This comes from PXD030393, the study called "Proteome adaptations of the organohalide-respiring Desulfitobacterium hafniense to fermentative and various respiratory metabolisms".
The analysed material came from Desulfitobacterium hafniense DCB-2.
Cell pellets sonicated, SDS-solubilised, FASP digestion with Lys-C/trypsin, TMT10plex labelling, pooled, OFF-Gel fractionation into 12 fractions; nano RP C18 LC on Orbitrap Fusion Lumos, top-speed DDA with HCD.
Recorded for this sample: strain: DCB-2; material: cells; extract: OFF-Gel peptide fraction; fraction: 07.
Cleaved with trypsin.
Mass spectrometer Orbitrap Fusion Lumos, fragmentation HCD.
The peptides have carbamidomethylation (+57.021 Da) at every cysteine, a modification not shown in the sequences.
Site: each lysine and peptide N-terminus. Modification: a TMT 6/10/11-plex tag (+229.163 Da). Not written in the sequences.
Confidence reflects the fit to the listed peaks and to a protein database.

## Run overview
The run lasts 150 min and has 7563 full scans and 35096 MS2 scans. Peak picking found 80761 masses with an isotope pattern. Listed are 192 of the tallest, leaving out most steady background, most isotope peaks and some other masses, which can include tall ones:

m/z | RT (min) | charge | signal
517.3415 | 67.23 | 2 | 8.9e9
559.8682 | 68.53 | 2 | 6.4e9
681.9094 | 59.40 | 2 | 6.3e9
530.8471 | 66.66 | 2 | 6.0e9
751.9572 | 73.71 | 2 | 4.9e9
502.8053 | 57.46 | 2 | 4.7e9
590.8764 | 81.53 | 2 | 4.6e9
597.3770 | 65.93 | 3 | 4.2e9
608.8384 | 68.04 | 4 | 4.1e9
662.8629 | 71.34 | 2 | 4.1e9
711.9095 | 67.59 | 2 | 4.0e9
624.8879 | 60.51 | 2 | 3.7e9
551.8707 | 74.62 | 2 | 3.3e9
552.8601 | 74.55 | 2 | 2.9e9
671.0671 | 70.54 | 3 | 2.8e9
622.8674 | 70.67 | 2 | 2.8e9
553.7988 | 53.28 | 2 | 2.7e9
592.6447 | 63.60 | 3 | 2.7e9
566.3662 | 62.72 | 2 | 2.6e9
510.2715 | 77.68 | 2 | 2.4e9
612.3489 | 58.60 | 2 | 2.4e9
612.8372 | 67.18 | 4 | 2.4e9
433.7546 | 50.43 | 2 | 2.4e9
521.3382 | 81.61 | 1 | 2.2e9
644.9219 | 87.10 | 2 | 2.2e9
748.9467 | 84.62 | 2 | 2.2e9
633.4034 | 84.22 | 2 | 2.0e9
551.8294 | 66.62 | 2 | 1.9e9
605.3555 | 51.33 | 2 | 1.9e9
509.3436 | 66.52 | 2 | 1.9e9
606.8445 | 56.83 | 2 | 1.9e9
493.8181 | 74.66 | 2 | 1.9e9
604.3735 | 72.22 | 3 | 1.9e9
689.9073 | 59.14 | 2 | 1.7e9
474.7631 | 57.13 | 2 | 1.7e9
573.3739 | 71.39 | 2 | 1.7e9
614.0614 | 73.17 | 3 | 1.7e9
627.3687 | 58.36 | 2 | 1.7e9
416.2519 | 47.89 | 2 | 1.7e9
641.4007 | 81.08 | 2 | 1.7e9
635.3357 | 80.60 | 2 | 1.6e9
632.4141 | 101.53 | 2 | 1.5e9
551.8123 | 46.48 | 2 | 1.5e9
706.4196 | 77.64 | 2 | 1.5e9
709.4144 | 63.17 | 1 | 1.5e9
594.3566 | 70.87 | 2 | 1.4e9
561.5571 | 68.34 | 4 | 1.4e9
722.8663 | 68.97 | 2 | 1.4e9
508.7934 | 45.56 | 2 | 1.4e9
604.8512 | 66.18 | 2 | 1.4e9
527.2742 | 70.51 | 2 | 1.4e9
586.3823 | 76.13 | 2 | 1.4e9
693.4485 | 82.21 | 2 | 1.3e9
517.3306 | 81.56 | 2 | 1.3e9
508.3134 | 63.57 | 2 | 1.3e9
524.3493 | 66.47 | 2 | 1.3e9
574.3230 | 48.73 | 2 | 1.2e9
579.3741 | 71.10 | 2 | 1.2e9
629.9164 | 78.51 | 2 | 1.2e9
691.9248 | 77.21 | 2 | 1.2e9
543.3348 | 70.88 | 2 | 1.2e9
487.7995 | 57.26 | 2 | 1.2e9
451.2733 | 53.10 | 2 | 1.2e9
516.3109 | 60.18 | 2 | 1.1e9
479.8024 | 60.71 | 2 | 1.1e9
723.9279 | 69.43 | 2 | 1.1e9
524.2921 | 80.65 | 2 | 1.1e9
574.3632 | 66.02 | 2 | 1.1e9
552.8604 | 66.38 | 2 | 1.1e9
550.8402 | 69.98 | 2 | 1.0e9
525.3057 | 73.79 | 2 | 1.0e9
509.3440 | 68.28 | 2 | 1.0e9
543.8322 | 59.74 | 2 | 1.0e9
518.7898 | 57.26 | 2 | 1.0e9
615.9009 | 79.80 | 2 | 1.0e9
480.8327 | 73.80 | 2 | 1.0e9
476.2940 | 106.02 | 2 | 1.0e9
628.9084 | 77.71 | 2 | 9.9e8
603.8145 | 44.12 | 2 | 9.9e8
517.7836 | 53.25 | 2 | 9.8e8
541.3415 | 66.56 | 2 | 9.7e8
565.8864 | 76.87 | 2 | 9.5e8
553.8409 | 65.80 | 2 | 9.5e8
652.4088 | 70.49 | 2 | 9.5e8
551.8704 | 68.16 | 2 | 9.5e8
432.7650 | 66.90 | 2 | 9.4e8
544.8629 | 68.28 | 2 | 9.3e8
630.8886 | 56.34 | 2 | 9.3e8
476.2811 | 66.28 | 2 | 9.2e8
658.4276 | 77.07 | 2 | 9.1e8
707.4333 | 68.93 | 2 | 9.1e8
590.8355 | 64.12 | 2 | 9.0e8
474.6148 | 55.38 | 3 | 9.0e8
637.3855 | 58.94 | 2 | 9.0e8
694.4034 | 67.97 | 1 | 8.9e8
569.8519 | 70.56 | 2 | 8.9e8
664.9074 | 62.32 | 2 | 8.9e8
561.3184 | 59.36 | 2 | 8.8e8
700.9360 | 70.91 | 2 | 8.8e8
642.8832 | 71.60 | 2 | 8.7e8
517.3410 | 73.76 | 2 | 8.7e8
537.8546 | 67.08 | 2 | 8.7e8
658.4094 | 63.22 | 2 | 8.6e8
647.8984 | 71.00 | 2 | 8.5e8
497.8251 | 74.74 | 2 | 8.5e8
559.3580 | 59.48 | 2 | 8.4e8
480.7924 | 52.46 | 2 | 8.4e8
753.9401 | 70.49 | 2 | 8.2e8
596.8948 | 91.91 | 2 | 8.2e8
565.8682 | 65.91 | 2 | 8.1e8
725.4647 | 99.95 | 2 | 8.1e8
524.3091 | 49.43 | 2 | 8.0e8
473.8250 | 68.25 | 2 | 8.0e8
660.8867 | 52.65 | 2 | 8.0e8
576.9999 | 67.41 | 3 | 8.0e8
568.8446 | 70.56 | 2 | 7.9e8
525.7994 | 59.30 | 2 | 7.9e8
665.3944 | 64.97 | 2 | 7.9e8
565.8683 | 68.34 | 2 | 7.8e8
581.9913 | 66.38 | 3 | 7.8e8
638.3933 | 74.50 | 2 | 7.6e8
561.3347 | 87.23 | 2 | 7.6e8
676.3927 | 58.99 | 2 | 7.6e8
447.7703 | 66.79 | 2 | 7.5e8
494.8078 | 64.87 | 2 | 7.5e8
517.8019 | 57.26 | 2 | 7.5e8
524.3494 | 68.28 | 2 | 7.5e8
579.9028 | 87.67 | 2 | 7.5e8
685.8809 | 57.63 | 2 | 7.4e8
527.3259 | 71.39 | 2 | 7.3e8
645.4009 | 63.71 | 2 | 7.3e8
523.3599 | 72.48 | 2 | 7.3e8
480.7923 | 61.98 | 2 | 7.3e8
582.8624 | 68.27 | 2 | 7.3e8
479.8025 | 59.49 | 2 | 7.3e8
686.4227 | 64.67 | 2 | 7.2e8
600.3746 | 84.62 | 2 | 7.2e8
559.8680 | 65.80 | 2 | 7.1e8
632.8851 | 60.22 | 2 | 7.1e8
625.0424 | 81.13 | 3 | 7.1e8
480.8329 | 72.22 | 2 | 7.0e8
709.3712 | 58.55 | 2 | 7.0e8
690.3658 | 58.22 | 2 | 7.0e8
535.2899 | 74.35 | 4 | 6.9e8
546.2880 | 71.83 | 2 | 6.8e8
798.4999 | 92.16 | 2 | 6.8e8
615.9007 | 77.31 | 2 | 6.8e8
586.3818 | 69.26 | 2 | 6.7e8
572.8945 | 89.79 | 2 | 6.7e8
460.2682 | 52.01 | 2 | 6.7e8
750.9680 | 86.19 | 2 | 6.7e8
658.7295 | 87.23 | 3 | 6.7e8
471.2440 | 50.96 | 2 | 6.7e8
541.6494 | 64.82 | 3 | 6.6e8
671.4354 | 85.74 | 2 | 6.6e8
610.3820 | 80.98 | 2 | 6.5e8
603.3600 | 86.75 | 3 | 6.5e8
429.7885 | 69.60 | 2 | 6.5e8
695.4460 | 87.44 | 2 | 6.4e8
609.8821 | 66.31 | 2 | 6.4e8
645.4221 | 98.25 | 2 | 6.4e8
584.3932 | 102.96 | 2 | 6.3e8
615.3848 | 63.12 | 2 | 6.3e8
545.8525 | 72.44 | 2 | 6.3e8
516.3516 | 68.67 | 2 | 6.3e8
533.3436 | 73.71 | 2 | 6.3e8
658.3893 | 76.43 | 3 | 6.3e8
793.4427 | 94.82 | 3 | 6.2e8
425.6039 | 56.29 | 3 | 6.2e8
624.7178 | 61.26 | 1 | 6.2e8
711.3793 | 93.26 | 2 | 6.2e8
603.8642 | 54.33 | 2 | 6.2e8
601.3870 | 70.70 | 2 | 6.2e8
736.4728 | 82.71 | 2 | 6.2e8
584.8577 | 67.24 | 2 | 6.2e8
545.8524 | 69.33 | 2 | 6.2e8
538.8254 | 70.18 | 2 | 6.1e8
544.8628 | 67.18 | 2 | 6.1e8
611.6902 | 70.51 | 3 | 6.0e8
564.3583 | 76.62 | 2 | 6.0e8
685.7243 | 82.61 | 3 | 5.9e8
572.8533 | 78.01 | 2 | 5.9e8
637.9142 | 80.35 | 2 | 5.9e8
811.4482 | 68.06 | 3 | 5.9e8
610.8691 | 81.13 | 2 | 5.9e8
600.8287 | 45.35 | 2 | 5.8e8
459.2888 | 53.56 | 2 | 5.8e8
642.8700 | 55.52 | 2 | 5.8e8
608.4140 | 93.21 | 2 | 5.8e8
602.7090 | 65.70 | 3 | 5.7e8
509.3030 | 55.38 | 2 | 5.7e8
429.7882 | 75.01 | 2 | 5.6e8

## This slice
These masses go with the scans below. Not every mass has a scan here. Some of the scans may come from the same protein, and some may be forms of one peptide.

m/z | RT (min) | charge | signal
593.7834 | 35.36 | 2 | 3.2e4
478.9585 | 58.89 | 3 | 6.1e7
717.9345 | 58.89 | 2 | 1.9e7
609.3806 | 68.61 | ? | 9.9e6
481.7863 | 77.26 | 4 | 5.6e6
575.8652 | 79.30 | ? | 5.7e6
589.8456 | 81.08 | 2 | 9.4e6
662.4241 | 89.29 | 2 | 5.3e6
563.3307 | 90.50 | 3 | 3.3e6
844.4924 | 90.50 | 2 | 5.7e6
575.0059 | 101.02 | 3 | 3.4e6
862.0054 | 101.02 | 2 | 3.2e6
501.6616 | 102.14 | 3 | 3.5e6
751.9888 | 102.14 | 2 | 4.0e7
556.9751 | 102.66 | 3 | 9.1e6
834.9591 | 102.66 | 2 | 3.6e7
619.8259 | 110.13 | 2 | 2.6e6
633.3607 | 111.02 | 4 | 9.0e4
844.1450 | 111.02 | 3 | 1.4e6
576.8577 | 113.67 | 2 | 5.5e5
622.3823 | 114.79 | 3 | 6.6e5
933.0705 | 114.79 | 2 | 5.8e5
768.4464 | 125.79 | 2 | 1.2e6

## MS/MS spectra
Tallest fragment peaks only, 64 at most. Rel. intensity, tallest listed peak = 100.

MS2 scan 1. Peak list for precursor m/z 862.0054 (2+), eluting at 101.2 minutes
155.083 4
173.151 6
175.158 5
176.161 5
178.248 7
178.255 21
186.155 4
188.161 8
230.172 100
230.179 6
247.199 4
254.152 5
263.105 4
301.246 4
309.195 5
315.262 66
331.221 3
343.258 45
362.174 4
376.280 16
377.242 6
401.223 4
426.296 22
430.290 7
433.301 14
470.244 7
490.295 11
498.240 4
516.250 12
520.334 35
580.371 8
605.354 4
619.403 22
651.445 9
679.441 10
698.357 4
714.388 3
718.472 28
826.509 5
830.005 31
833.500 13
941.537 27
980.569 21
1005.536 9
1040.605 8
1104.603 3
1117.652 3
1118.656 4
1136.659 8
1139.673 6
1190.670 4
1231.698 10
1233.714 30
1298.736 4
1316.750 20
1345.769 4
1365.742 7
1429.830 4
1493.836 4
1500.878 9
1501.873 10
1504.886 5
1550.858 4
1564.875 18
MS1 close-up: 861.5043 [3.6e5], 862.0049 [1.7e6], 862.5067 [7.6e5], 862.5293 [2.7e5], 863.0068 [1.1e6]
Peptide call: IM(ox)PGVFDVVSGK
Confidence: 0.99
From: Polysaccharide biosynthesis protein CapD (Dhaf_4505, B8FWK8)
Explained peaks: [(155.08, "int PG"), (230.17, "tag ion"), (254.15, "int PGV"), (263.11, "int FD"), (315.26, "a1"), (343.26, "b1"), (362.17, "int VFD"), (376.28, "y1"), (401.22, "int PGVF"), (426.30, "b2-CH4SO"), (433.30, "y2"), (490.30, "b2"), (516.25, "int PGVFD"), (520.33, "y3"), (580.37, "b4-CH4SO"), (619.40, "y4"), (679.44, "b5-CH4SO"), (718.47, "y5"), (826.51, "b6-CH4SO"), (830.01, "precursor-CH4SO++"), (833.50, "y6"), (941.54, "b7-CH4SO"), (980.57, "y7"), (1005.54, "b7"), (1040.61, "b8-CH4SO"), (1104.60, "b8"), (1118.66, "y9-H2O"), (1136.66, "y9"), (1139.67, "b9-CH4SO"), (1233.71, "y10"), (1316.75, "y11-CH4SO")]

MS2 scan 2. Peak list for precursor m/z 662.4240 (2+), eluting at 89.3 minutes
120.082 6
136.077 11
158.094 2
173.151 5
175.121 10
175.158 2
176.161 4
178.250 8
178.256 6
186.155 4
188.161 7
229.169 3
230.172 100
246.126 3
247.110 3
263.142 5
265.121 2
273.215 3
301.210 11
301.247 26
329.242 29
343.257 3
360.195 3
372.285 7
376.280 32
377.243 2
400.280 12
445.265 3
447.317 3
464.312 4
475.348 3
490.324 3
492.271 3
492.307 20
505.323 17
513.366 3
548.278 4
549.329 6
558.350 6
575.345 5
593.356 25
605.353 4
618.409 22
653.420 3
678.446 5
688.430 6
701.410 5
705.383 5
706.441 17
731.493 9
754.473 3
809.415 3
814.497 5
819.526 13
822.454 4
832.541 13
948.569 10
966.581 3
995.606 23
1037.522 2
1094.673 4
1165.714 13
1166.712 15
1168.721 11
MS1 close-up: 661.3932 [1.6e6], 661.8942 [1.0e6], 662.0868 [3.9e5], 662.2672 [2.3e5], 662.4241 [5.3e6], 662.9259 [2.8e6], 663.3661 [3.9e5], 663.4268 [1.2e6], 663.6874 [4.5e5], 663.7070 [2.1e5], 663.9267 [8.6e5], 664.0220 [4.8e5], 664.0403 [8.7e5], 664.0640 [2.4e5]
Peptide call: VYTIIEK
Confidence: 0.99
From: PHP domain protein (Dhaf_3099, B8G061)
Explained peaks: [(136.08, "imm Y"), (230.17, "tag ion"), (247.11, "int YT-H2O"), (265.12, "int YT"), (301.25, "a1"), (329.24, "b1"), (376.28, "y1"), (464.31, "a2"), (492.31, "b2"), (505.32, "y2"), (575.35, "b3-H2O"), (593.36, "b3"), (618.41, "y3"), (653.42, "precursor-H2O++"), (678.45, "a4"), (688.43, "b4-H2O"), (706.44, "b4"), (731.49, "y4"), (819.53, "b5"), (832.54, "y5"), (948.57, "b6"), (995.61, "y6")]

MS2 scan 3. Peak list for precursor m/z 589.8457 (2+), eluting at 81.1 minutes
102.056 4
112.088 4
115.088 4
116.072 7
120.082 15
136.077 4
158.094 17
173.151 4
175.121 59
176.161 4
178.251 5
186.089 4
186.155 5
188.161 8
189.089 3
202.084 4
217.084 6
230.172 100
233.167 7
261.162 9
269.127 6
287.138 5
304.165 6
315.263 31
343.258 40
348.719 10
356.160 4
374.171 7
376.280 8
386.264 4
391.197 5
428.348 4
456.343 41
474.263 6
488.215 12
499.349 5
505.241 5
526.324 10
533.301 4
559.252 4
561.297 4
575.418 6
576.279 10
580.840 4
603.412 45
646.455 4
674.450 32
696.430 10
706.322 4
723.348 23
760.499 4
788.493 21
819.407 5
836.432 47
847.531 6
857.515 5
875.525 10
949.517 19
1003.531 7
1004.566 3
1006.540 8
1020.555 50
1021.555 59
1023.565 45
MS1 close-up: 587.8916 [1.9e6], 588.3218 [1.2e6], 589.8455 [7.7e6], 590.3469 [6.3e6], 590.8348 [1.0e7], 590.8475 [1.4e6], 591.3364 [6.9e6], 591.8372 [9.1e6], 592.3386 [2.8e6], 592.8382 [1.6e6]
Peptide call: ILFANSER
Confidence: 0.99
From: GCN5-related N-acetyltransferase (Dhaf_3046, B8G008)
Explained peaks: [(102.06, "imm E"), (112.09, "imm R-NH3"), (120.08, "imm F"), (158.09, "y1-NH3"), (175.12, "y1"), (186.09, "int AN"), (189.09, "int SE-CO"), (202.08, "int NS"), (217.08, "int SE"), (230.17, "tag ion"), (233.17, "int LF-CO"), (261.16, "int LF"), (287.14, "y2-NH3"), (304.17, "y2"), (315.26, "a1"), (343.26, "b1"), (374.17, "y3-NH3"), (391.20, "y3"), (428.35, "a2"), (456.34, "b2"), (488.22, "y4-NH3"), (505.24, "y4"), (559.25, "y5-NH3"), (575.42, "a3"), (576.28, "y5"), (580.84, "precursor-H2O++"), (603.41, "b3"), (646.46, "a4"), (674.45, "b4"), (706.32, "y6-NH3"), (723.35, "y6"), (760.50, "a5"), (788.49, "b5"), (819.41, "y7-NH3"), (836.43, "y7"), (847.53, "a6"), (857.52, "b6-H2O"), (875.53, "b6"), (1004.57, "b7")]

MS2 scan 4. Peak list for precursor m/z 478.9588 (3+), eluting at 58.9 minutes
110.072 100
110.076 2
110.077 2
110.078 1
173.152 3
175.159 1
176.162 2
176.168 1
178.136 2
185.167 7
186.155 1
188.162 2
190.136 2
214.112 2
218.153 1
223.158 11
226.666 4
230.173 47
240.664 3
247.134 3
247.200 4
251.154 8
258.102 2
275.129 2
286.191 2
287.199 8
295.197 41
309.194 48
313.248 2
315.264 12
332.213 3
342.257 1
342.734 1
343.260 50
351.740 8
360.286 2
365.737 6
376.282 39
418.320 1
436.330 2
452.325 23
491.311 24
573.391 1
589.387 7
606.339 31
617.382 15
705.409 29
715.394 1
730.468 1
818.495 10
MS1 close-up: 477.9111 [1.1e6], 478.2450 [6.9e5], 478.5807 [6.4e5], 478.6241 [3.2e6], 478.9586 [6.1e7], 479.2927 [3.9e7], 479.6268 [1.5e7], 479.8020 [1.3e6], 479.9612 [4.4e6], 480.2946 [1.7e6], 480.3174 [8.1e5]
Peptide call: LHHLVDDK
Confidence: 0.99
From: DNA-directed RNA polymerase subunit beta (rpoB, B8G1V8)
Explained peaks: [(110.07, "imm H"), (223.16, "int HL-CO"), (230.17, "tag ion"), (240.66, "b2++"), (247.13, "int HH-CO"), (251.15, "int HL"), (275.13, "int HH"), (309.19, "b3++"), (315.26, "a1"), (343.26, "b1"), (365.74, "b4++"), (376.28, "y1"), (452.33, "a2"), (491.31, "y2"), (589.39, "a3"), (606.34, "y3"), (617.38, "b3"), (705.41, "y4"), (730.47, "b4"), (818.50, "y5")]

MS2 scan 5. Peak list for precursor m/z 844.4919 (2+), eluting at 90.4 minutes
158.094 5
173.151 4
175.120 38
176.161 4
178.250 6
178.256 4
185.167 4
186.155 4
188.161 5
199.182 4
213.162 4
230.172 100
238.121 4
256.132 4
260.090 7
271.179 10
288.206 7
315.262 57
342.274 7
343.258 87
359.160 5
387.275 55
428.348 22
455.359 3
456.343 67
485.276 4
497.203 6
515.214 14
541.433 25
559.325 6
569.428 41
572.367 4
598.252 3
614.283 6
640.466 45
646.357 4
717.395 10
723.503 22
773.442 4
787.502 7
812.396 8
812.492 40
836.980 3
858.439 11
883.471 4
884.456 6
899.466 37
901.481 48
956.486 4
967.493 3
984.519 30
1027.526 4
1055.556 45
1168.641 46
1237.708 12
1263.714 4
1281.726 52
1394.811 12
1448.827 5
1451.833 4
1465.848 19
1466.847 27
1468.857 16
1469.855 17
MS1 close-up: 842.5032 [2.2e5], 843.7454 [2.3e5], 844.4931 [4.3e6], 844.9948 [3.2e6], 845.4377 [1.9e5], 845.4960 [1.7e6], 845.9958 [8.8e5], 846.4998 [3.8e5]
Peptide call: IIIAM(ox)PSASGDVIR
Confidence: 0.99
From: Polysaccharide biosynthesis protein CapD (Dhaf_4505, B8FWK8)
Explained peaks: [(158.09, "y1-NH3"), (175.12, "y1"), (185.17, "int VI-CO"), (213.16, "int VI"), (230.17, "tag ion"), (238.12, "int PSA-H2O"), (256.13, "int PSA"), (260.09, "int SGD"), (271.18, "y2-NH3"), (288.21, "y2"), (315.26, "a1"), (343.26, "b1"), (359.16, "int SGDV"), (387.28, "y3"), (428.35, "a2"), (456.34, "b2"), (485.28, "y4-NH3"), (515.21, "int PSASGD"), (541.43, "a3"), (559.33, "y5"), (569.43, "b3"), (640.47, "b4"), (646.36, "y6"), (717.40, "y7"), (723.50, "b5-CH4SO"), (787.50, "b5"), (812.49, "precursor-CH4SO++"), (883.47, "y9-H2O"), (884.46, "y9-NH3"), (901.48, "y9"), (984.52, "y10-CH4SO"), (1055.56, "y11-CH4SO"), (1168.64, "y12-CH4SO"), (1237.71, "b11-CH4SO"), (1281.73, "y13-CH4SO")]

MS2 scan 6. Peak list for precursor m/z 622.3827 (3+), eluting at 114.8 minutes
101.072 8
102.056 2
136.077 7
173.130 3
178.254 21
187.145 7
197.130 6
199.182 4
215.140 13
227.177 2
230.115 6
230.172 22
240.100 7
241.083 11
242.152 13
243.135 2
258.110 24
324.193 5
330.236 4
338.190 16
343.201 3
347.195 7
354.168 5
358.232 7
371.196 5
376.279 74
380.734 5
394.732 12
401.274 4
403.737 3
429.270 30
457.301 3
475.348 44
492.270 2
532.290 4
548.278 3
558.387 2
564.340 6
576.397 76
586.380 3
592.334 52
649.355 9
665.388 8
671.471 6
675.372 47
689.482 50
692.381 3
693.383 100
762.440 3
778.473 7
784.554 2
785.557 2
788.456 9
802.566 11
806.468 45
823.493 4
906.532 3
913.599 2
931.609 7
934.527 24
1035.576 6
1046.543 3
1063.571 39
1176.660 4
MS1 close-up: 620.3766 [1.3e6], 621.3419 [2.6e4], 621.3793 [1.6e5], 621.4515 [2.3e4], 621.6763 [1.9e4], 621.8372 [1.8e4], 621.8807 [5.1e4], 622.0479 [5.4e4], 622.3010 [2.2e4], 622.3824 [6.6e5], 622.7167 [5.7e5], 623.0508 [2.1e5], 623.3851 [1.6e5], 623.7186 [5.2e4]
Peptide call: GAAYTLQEILTVK
Confidence: 0.99
From: DNA-directed RNA polymerase subunit beta (rpoB, B8G1V8)
Explained peaks: [(101.07, "imm Q"), (102.06, "imm E"), (136.08, "imm Y"), (187.15, "int TL-CO"), (197.13, "int TL-H2O"), (199.18, "int IL-CO"), (215.14, "int TL"), (227.18, "int IL"), (230.12, "int QE-CO"), (230.17, "tag ion"), (240.10, "int QE-H2O"), (242.15, "int LQ"), (243.14, "int EI"), (258.11, "int QE"), (330.24, "a2"), (343.20, "int TLQ"), (358.23, "b2"), (371.20, "int LQE"), (376.28, "y1"), (401.27, "a3"), (429.27, "b3"), (457.30, "y6-H2O++"), (475.35, "y2"), (558.39, "y3-H2O"), (564.34, "a4"), (576.40, "y3"), (592.33, "b4"), (665.39, "a5"), (671.47, "y4-H2O"), (675.37, "b5-H2O"), (689.48, "y4"), (693.38, "b5"), (778.47, "a6"), (784.55, "y5-H2O"), (788.46, "b6-H2O"), (802.57, "y5"), (806.47, "b6"), (906.53, "a7"), (913.60, "y6-H2O"), (931.61, "y6"), (934.53, "b7"), (1035.58, "a8"), (1046.54, "b8-NH3"), (1063.57, "b8"), (1176.66, "b9")]

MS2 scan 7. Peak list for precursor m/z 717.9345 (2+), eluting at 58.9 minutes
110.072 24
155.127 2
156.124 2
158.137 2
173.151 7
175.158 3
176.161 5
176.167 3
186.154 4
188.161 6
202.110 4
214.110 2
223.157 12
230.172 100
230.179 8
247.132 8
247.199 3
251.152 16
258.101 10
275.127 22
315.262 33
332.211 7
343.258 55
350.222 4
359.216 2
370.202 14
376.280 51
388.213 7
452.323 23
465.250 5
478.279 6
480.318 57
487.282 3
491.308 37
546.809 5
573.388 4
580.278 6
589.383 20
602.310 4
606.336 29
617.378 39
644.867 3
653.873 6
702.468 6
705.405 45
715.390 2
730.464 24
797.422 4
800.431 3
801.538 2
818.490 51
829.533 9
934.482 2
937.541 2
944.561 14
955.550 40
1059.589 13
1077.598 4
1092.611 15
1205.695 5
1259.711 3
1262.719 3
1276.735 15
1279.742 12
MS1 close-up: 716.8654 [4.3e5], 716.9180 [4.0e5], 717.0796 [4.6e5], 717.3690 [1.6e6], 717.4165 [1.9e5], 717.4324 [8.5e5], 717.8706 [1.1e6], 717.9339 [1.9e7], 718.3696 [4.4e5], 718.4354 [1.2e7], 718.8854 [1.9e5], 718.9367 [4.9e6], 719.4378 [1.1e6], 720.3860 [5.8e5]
Same neutral mass as scan 4, in a different charge state and at about the same time. The peaks in common include that scan's b1, b3, b4, y1, y2, y3, y4 and y5.
Peptide call: LHHLVDDK
Confidence: 0.99
From: DNA-directed RNA polymerase subunit beta (rpoB, B8G1V8)
Explained peaks: [(110.07, "imm H"), (223.16, "int HL-CO"), (230.17, "tag ion"), (247.13, "int HH-CO"), (251.15, "int HL"), (275.13, "int HH"), (315.26, "a1"), (343.26, "b1"), (350.22, "int HLV"), (376.28, "y1"), (388.21, "int HHL"), (452.32, "a2"), (465.25, "int HLVD"), (478.28, "y6++"), (480.32, "b2"), (487.28, "int HHLV"), (491.31, "y2"), (546.81, "y7++"), (589.38, "a3"), (606.34, "y3"), (617.38, "b3"), (702.47, "a4"), (705.41, "y4"), (730.46, "b4"), (801.54, "a5"), (818.49, "y5"), (829.53, "b5"), (937.54, "y6-H2O"), (944.56, "b6"), (955.55, "y6"), (1059.59, "b7"), (1092.61, "y7")]

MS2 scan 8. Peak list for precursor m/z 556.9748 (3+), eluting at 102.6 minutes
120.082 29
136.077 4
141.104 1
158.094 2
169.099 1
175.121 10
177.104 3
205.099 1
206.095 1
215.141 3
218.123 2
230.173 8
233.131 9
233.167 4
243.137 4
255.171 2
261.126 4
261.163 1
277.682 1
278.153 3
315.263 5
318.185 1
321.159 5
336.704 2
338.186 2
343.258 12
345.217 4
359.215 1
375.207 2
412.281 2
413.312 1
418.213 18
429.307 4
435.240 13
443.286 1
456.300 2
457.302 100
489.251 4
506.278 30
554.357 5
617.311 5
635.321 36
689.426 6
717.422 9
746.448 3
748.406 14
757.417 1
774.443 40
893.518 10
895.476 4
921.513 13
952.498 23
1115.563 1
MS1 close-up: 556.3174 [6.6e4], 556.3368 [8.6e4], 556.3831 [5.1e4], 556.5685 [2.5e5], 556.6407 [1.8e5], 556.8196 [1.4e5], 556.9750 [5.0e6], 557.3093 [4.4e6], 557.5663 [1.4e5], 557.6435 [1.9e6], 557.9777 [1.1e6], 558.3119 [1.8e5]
Peptide call: INPYGFIEAPYR
Confidence: 0.99
From: DNA-directed RNA polymerase subunit beta (rpoB, B8G1V8)
Explained peaks: [(120.08, "imm F"), (136.08, "imm Y"), (141.10, "int AP-CO"), (158.09, "y1-NH3"), (169.10, "int AP"), (175.12, "y1"), (177.10, "int GF-CO"), (205.10, "int GF"), (215.14, "int IE-CO"), (218.12, "y3++"), (230.17, "tag ion"), (233.13, "int PY-CO"), (233.17, "int FI-CO"), (243.14, "int IE"), (261.13, "int PY"), (261.16, "int FI"), (315.26, "a1"), (318.19, "int GFI"), (321.16, "y2-NH3"), (338.19, "y2"), (343.26, "b1"), (418.21, "y3-NH3"), (429.31, "a2"), (435.24, "y3"), (457.30, "b2"), (489.25, "y4-NH3"), (506.28, "y4"), (554.36, "b3"), (617.31, "y5-H2O"), (635.32, "y5"), (689.43, "a4"), (717.42, "b4"), (746.45, "a5"), (748.41, "y6"), (757.42, "b5-NH3"), (774.44, "b5"), (893.52, "a6"), (895.48, "y7"), (921.51, "b6"), (952.50, "y8"), (1115.56, "y9")]

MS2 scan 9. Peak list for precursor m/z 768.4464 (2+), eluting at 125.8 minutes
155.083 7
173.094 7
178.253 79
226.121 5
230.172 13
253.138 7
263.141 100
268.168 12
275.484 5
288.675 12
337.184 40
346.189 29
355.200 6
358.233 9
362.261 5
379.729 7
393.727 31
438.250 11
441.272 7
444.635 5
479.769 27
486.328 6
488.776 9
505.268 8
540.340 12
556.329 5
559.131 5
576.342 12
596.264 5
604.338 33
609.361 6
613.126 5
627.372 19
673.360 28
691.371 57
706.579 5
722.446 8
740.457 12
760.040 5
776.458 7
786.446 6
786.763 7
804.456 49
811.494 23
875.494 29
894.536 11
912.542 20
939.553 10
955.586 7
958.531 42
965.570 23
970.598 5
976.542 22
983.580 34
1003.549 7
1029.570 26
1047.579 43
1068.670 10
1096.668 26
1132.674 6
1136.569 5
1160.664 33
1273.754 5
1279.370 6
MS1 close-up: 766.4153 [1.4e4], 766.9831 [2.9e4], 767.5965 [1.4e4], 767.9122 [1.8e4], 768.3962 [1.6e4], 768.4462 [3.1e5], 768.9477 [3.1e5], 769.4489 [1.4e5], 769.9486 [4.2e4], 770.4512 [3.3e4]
Peptide call: QM(ox)VSIATALIPF
Confidence: 0.99
From: DNA-directed RNA polymerase subunit beta (rpoB, B8G1V8)
Explained peaks: [(155.08, "int AT-H2O"), (173.09, "int AT"), (230.17, "tag ion"), (263.14, "y2"), (358.23, "b1"), (441.27, "b2-CH4SO"), (505.27, "b2"), (540.34, "b3-CH4SO"), (576.34, "a3"), (604.34, "b3"), (627.37, "b4-CH4SO"), (673.36, "b4-H2O"), (691.37, "b4"), (740.46, "b5-CH4SO"), (776.46, "a5"), (786.45, "b5-H2O"), (804.46, "b5"), (811.49, "b6-CH4SO"), (875.49, "b6"), (912.54, "b7-CH4SO"), (958.53, "b7-H2O"), (976.54, "b7"), (983.58, "b8-CH4SO"), (1029.57, "b8-H2O"), (1047.58, "b8"), (1096.67, "b9-CH4SO"), (1132.67, "a9"), (1160.66, "b9"), (1273.75, "b10")]

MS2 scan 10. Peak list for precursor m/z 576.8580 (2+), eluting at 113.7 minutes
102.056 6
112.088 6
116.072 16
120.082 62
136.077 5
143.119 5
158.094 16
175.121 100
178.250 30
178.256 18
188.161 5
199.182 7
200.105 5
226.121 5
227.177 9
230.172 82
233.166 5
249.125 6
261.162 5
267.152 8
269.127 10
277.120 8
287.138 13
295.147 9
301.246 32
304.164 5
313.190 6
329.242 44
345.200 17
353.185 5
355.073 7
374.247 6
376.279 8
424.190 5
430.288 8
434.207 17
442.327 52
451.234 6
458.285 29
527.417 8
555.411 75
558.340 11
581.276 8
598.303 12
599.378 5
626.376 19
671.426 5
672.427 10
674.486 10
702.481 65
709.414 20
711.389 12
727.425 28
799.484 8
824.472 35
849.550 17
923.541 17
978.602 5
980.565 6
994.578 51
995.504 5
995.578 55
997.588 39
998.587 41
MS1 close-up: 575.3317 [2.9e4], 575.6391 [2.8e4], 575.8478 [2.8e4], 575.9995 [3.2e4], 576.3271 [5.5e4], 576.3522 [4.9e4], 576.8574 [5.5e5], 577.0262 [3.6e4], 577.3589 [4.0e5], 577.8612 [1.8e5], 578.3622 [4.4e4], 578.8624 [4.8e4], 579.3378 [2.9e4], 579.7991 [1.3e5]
Peptide call: VLLFFER
Confidence: 0.99
From: Uncharacterized protein (Dhaf_0967, B8FYE1)
Explained peaks: [(102.06, "imm E"), (112.09, "imm R-NH3"), (120.08, "imm F"), (158.09, "y1-NH3"), (175.12, "y1"), (199.18, "int LL-CO"), (227.18, "int LL"), (230.17, "tag ion"), (233.17, "int LF-CO"), (249.13, "int FE-CO"), (261.16, "int LF"), (267.15, "int FF-CO"), (277.12, "int FE"), (287.14, "y2-NH3"), (295.15, "int FF"), (301.25, "a1"), (304.16, "y2"), (329.24, "b1"), (374.25, "int LLF"), (424.19, "int FFE"), (434.21, "y3-NH3"), (442.33, "b2"), (451.23, "y3"), (527.42, "a3"), (555.41, "b3"), (581.28, "y4-NH3"), (598.30, "y4"), (674.49, "a4"), (702.48, "b4"), (711.39, "y5"), (824.47, "y6"), (849.55, "b5"), (978.60, "b6")]

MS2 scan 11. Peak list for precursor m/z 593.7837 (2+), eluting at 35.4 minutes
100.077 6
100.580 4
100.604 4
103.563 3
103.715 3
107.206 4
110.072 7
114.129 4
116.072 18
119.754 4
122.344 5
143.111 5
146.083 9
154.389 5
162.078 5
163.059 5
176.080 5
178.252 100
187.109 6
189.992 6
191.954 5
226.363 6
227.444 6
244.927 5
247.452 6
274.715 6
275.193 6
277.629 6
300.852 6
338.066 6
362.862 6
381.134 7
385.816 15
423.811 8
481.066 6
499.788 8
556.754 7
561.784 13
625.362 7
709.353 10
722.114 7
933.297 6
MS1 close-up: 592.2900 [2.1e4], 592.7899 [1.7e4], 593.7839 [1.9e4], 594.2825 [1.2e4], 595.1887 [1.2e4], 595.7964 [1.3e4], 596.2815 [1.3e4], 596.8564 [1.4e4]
Peptide call: not identified

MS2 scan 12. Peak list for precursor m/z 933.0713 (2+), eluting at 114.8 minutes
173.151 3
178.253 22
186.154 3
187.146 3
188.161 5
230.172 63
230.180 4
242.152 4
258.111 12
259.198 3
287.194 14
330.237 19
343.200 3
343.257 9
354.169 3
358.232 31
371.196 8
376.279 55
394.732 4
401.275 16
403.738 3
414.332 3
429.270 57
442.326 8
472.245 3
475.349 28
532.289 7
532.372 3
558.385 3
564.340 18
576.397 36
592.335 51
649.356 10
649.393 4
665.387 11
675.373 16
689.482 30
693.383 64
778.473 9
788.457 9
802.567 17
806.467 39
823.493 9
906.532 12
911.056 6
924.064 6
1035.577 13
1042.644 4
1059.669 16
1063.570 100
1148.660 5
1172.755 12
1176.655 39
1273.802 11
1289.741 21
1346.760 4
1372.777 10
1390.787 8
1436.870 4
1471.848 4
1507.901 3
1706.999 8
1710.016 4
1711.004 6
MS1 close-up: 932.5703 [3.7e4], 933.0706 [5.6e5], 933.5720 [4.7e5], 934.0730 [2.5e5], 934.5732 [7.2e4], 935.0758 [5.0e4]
Same neutral mass as scan 6, in a different charge state and at about the same time. Shared peaks include scan 6's b6, b8, b9, y1, y2, y3, y4 and y5.
Peptide call: GAAYTLQEILTVK
Confidence: 0.99
From: DNA-directed RNA polymerase subunit beta (rpoB, B8G1V8)
Explained peaks: [(230.17, "tag ion"), (242.15, "int LQ"), (258.11, "int QE"), (259.20, "a1"), (287.19, "b1"), (330.24, "a2"), (343.20, "int TLQ"), (358.23, "b2"), (371.20, "int LQE"), (376.28, "y1"), (401.28, "a3"), (429.27, "b3"), (472.25, "int TLQE"), (475.35, "y2"), (558.39, "y3-H2O"), (564.34, "a4"), (576.40, "y3"), (592.34, "b4"), (665.39, "a5"), (675.37, "b5-H2O"), (689.48, "y4"), (693.38, "b5"), (778.47, "a6"), (788.46, "b6-H2O"), (802.57, "y5"), (806.47, "b6"), (924.06, "precursor-H2O++"), (1035.58, "a8"), (1042.64, "y7-NH3"), (1059.67, "y7"), (1063.57, "b8"), (1148.66, "a9"), (1172.76, "y8"), (1176.66, "b9"), (1273.80, "y9"), (1289.74, "b10"), (1372.78, "b11-H2O"), (1390.79, "b11"), (1436.87, "y10"), (1471.85, "b12-H2O"), (1507.90, "y11")]

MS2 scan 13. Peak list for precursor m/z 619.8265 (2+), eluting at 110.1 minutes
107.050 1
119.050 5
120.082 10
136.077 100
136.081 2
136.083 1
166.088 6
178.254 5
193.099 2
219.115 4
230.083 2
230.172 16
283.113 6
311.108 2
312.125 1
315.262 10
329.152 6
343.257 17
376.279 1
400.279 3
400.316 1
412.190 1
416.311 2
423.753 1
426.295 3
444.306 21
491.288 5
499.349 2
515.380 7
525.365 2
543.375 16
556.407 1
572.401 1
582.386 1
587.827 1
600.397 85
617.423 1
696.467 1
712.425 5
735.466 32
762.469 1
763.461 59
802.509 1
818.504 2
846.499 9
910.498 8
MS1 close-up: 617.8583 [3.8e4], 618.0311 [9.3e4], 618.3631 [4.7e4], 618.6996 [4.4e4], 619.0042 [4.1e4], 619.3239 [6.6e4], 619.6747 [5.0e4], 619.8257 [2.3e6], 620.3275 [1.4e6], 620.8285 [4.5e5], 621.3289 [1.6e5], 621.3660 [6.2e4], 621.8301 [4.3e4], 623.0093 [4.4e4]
Peptide call: ITVGYM(ox)YF
Confidence: 0.99
From: DNA-directed RNA polymerase subunit beta (rpoB, B8G1V8)
Explained peaks: [(120.08, "imm F"), (136.08, "imm Y"), (166.09, "y1"), (230.17, "tag ion"), (283.11, "int YM(ox)-CO"), (311.11, "int YM(ox)"), (315.26, "a1"), (329.15, "y2"), (343.26, "b1"), (412.19, "y3-CH4SO"), (416.31, "a2"), (426.30, "b2-H2O"), (444.31, "b2"), (515.38, "a3"), (525.37, "b3-H2O"), (543.38, "b3"), (572.40, "a4"), (582.39, "b4-H2O"), (587.83, "precursor-CH4SO++"), (600.40, "b4"), (735.47, "a5"), (763.46, "b5"), (846.50, "b6-CH4SO"), (910.50, "b6")]

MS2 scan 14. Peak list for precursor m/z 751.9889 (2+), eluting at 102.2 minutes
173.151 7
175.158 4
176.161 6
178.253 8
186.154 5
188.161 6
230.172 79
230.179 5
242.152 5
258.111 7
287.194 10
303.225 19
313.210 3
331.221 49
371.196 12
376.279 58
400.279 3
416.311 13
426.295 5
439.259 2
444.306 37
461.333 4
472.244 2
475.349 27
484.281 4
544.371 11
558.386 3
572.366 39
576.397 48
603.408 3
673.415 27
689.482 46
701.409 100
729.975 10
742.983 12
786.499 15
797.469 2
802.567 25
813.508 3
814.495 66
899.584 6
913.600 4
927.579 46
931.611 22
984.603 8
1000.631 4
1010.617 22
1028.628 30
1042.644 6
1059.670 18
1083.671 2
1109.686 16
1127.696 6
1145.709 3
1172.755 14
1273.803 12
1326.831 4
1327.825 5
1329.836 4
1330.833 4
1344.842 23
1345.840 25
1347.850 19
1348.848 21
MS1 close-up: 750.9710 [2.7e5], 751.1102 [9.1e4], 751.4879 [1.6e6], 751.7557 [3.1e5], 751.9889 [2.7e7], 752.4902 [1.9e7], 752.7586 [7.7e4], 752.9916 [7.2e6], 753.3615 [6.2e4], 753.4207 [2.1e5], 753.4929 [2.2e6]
Relative to scan 6, the neutral mass is about 362.16 Da lighter. Recurring here: scan 6's y1, y2, y3, y4, y5 and y6. Shifted by that mass: scan 6's b5 to 331.22 (b1 here), b6 to 444.31 (b2 here), b7 to 572.37 (b3 here), b8 to 701.41 (b4 here), b9 to 814.50 (b5 here).
Peptide call: TLQEILTVK
Confidence: 0.99
From: DNA-directed RNA polymerase subunit beta (rpoB, B8G1V8)
Explained peaks: [(230.17, "tag ion"), (242.15, "int LQ"), (258.11, "int QE"), (303.23, "a1"), (331.22, "b1"), (371.20, "int LQE"), (376.28, "y1"), (416.31, "a2"), (426.30, "b2-H2O"), (444.31, "b2"), (475.35, "y2"), (484.28, "int LQEI"), (544.37, "a3"), (558.39, "y3-H2O"), (572.37, "b3"), (576.40, "y3"), (673.42, "a4"), (689.48, "y4"), (701.41, "b4"), (742.98, "precursor-H2O++"), (786.50, "a5"), (797.47, "b5-NH3"), (802.57, "y5"), (814.50, "b5"), (899.58, "a6"), (913.60, "y6-H2O"), (927.58, "b6"), (931.61, "y6"), (1000.63, "a7"), (1010.62, "b7-H2O"), (1028.63, "b7"), (1042.64, "y7-NH3"), (1059.67, "y7"), (1109.69, "b8-H2O"), (1127.70, "b8"), (1172.76, "y8")]

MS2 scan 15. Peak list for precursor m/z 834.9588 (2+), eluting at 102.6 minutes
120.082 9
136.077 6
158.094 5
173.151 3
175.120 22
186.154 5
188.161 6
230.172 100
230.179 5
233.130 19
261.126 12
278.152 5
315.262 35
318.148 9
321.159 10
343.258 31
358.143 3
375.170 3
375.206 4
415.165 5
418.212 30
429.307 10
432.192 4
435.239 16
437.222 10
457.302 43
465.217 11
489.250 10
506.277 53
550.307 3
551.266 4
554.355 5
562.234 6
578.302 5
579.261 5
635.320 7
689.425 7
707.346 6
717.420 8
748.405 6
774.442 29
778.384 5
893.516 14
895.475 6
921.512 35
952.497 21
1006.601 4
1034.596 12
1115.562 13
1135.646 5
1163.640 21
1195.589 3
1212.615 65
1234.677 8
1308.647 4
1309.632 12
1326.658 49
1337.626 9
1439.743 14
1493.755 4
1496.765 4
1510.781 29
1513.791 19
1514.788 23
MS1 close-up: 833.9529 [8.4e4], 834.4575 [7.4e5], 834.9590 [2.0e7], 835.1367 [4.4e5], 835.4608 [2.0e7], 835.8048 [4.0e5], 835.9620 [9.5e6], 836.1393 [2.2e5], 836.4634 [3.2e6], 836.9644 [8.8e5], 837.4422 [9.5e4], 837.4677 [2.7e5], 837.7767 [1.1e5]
Same neutral mass as scan 8, at another charge and at about the same time. Recurring here: scan 8's y1, y3, y4, y5, y6, y7, y8 and y9.
Peptide call: INPYGFIEAPYR
Confidence: 0.99
From: DNA-directed RNA polymerase subunit beta (rpoB, B8G1V8)
Explained peaks: [(120.08, "imm F"), (136.08, "imm Y"), (158.09, "y1-NH3"), (175.12, "y1"), (230.17, "tag ion"), (233.13, "int PY-CO"), (261.13, "int PY"), (315.26, "a1"), (318.15, "int PYG"), (321.16, "y2-NH3"), (343.26, "b1"), (375.17, "int NPY"), (418.21, "y3-NH3"), (429.31, "a2"), (432.19, "int NPYG"), (435.24, "y3"), (457.30, "b2"), (465.22, "int PYGF"), (489.25, "y4-NH3"), (506.28, "y4"), (554.36, "b3"), (578.30, "int PYGFI"), (635.32, "y5"), (689.43, "a4"), (707.35, "int PYGFIE"), (717.42, "b4"), (748.41, "y6"), (774.44, "b5"), (893.52, "a6"), (895.48, "y7"), (921.51, "b6"), (952.50, "y8"), (1006.60, "a7"), (1034.60, "b7"), (1115.56, "y9"), (1135.65, "a8"), (1163.64, "b8"), (1195.59, "y10-NH3"), (1212.62, "y10"), (1234.68, "b9"), (1308.65, "y11-H2O"), (1309.63, "y11-NH3"), (1326.66, "y11")]

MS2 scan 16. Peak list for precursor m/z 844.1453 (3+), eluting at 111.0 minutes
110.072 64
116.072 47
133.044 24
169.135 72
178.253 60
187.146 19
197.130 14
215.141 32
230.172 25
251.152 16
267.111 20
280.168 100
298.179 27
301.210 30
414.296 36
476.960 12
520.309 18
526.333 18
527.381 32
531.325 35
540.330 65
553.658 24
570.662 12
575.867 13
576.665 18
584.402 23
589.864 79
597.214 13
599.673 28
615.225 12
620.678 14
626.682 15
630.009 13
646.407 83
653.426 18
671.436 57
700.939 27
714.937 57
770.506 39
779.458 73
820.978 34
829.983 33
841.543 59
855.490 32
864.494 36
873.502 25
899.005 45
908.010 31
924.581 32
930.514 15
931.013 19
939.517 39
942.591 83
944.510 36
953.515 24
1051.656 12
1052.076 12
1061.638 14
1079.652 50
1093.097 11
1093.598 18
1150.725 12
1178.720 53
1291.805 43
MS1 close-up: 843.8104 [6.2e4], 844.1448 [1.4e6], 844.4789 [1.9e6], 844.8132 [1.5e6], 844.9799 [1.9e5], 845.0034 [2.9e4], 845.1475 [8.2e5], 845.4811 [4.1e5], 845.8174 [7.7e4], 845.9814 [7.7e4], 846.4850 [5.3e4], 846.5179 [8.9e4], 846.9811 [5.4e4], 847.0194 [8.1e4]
Peptide call: AILGSVATHVLHETSCPVTIVP
Confidence: 0.99
From: UspA domain protein (Dhaf_0870, B8FX47)
Explained peaks: [(110.07, "imm H"), (116.07, "y1"), (133.04, "imm C(cam)"), (197.13, "y2-H2O"), (215.14, "y2"), (230.17, "tag ion"), (251.15, "int LH"), (267.11, "int HE"), (280.17, "int PVT-H2O"), (298.18, "int PVT"), (301.21, "b1"), (414.30, "b2"), (527.38, "b3"), (531.33, "b9-H2O++"), (540.33, "b9++"), (584.40, "b4"), (589.86, "b10++"), (646.41, "b11++"), (653.43, "b5-H2O"), (671.44, "b5"), (714.94, "b12++"), (770.51, "b6"), (779.46, "b13++"), (820.98, "b14-H2O++"), (829.98, "b14++"), (841.54, "b7"), (864.49, "b15-H2O++"), (873.50, "b15++"), (924.58, "b8-H2O"), (942.59, "b8"), (944.51, "b16-H2O++"), (953.52, "b16++"), (1051.66, "a9"), (1061.64, "b9-H2O"), (1079.65, "b9"), (1093.10, "b19-H2O++"), (1093.60, "b19-H2O++ 13C"), (1150.73, "a10"), (1178.72, "b10"), (1291.81, "b11")]

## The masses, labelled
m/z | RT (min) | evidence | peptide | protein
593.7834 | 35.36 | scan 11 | unknown | -
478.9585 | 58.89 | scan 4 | LHHLVDDK | rpoB
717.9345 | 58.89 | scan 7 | LHHLVDDK | rpoB
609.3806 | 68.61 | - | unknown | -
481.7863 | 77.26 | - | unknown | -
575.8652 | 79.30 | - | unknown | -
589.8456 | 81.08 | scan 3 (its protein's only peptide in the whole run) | ILFANSER | GCN5-related N-acetyltransferase (B8G008) (rests on one peptide)
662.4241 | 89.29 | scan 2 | VYTIIEK | PHP domain protein (B8G061)
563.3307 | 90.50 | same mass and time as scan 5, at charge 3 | IIIAM(ox)PSASGDVIR | Polysaccharide biosynthesis protein CapD (B8FWK8)
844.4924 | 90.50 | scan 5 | IIIAM(ox)PSASGDVIR | Polysaccharide biosynthesis protein CapD (B8FWK8)
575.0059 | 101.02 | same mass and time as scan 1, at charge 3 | IM(ox)PGVFDVVSGK | Polysaccharide biosynthesis protein CapD (B8FWK8)
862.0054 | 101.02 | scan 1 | IM(ox)PGVFDVVSGK | Polysaccharide biosynthesis protein CapD (B8FWK8)
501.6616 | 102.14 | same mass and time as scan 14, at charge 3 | TLQEILTVK | rpoB
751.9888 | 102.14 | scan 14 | TLQEILTVK | rpoB
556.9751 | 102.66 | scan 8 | INPYGFIEAPYR | rpoB
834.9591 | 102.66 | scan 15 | INPYGFIEAPYR | rpoB
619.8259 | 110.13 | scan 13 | ITVGYM(ox)YF | rpoB
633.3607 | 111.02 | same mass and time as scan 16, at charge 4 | AILGSVATHVLHETSCPVTIVP | UspA domain protein (B8FX47)
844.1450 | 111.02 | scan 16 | AILGSVATHVLHETSCPVTIVP | UspA domain protein (B8FX47)
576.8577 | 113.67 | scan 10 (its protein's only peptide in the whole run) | VLLFFER | Uncharacterized protein (B8FYE1) (rests on one peptide)
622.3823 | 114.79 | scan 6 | GAAYTLQEILTVK | rpoB
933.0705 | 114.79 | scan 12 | GAAYTLQEILTVK | rpoB
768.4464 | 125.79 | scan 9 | QM(ox)VSIATALIPF | rpoB

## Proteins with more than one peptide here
- Scans 1 and 5: 2 peptides of Polysaccharide biosynthesis protein CapD (Dhaf_4505, B8FWK8). These scans cover residues 202-215 and 230-241 of its 610 residues.
- Scans 4, 6, 7, 8, 9, 12, 13, 14 and 15: 6 peptides of DNA-directed RNA polymerase subunit beta (rpoB, B8G1V8). These scans cover residues 449-460, 527-538, 932-939, 942-949 and 989-1001 of its 1115 residues.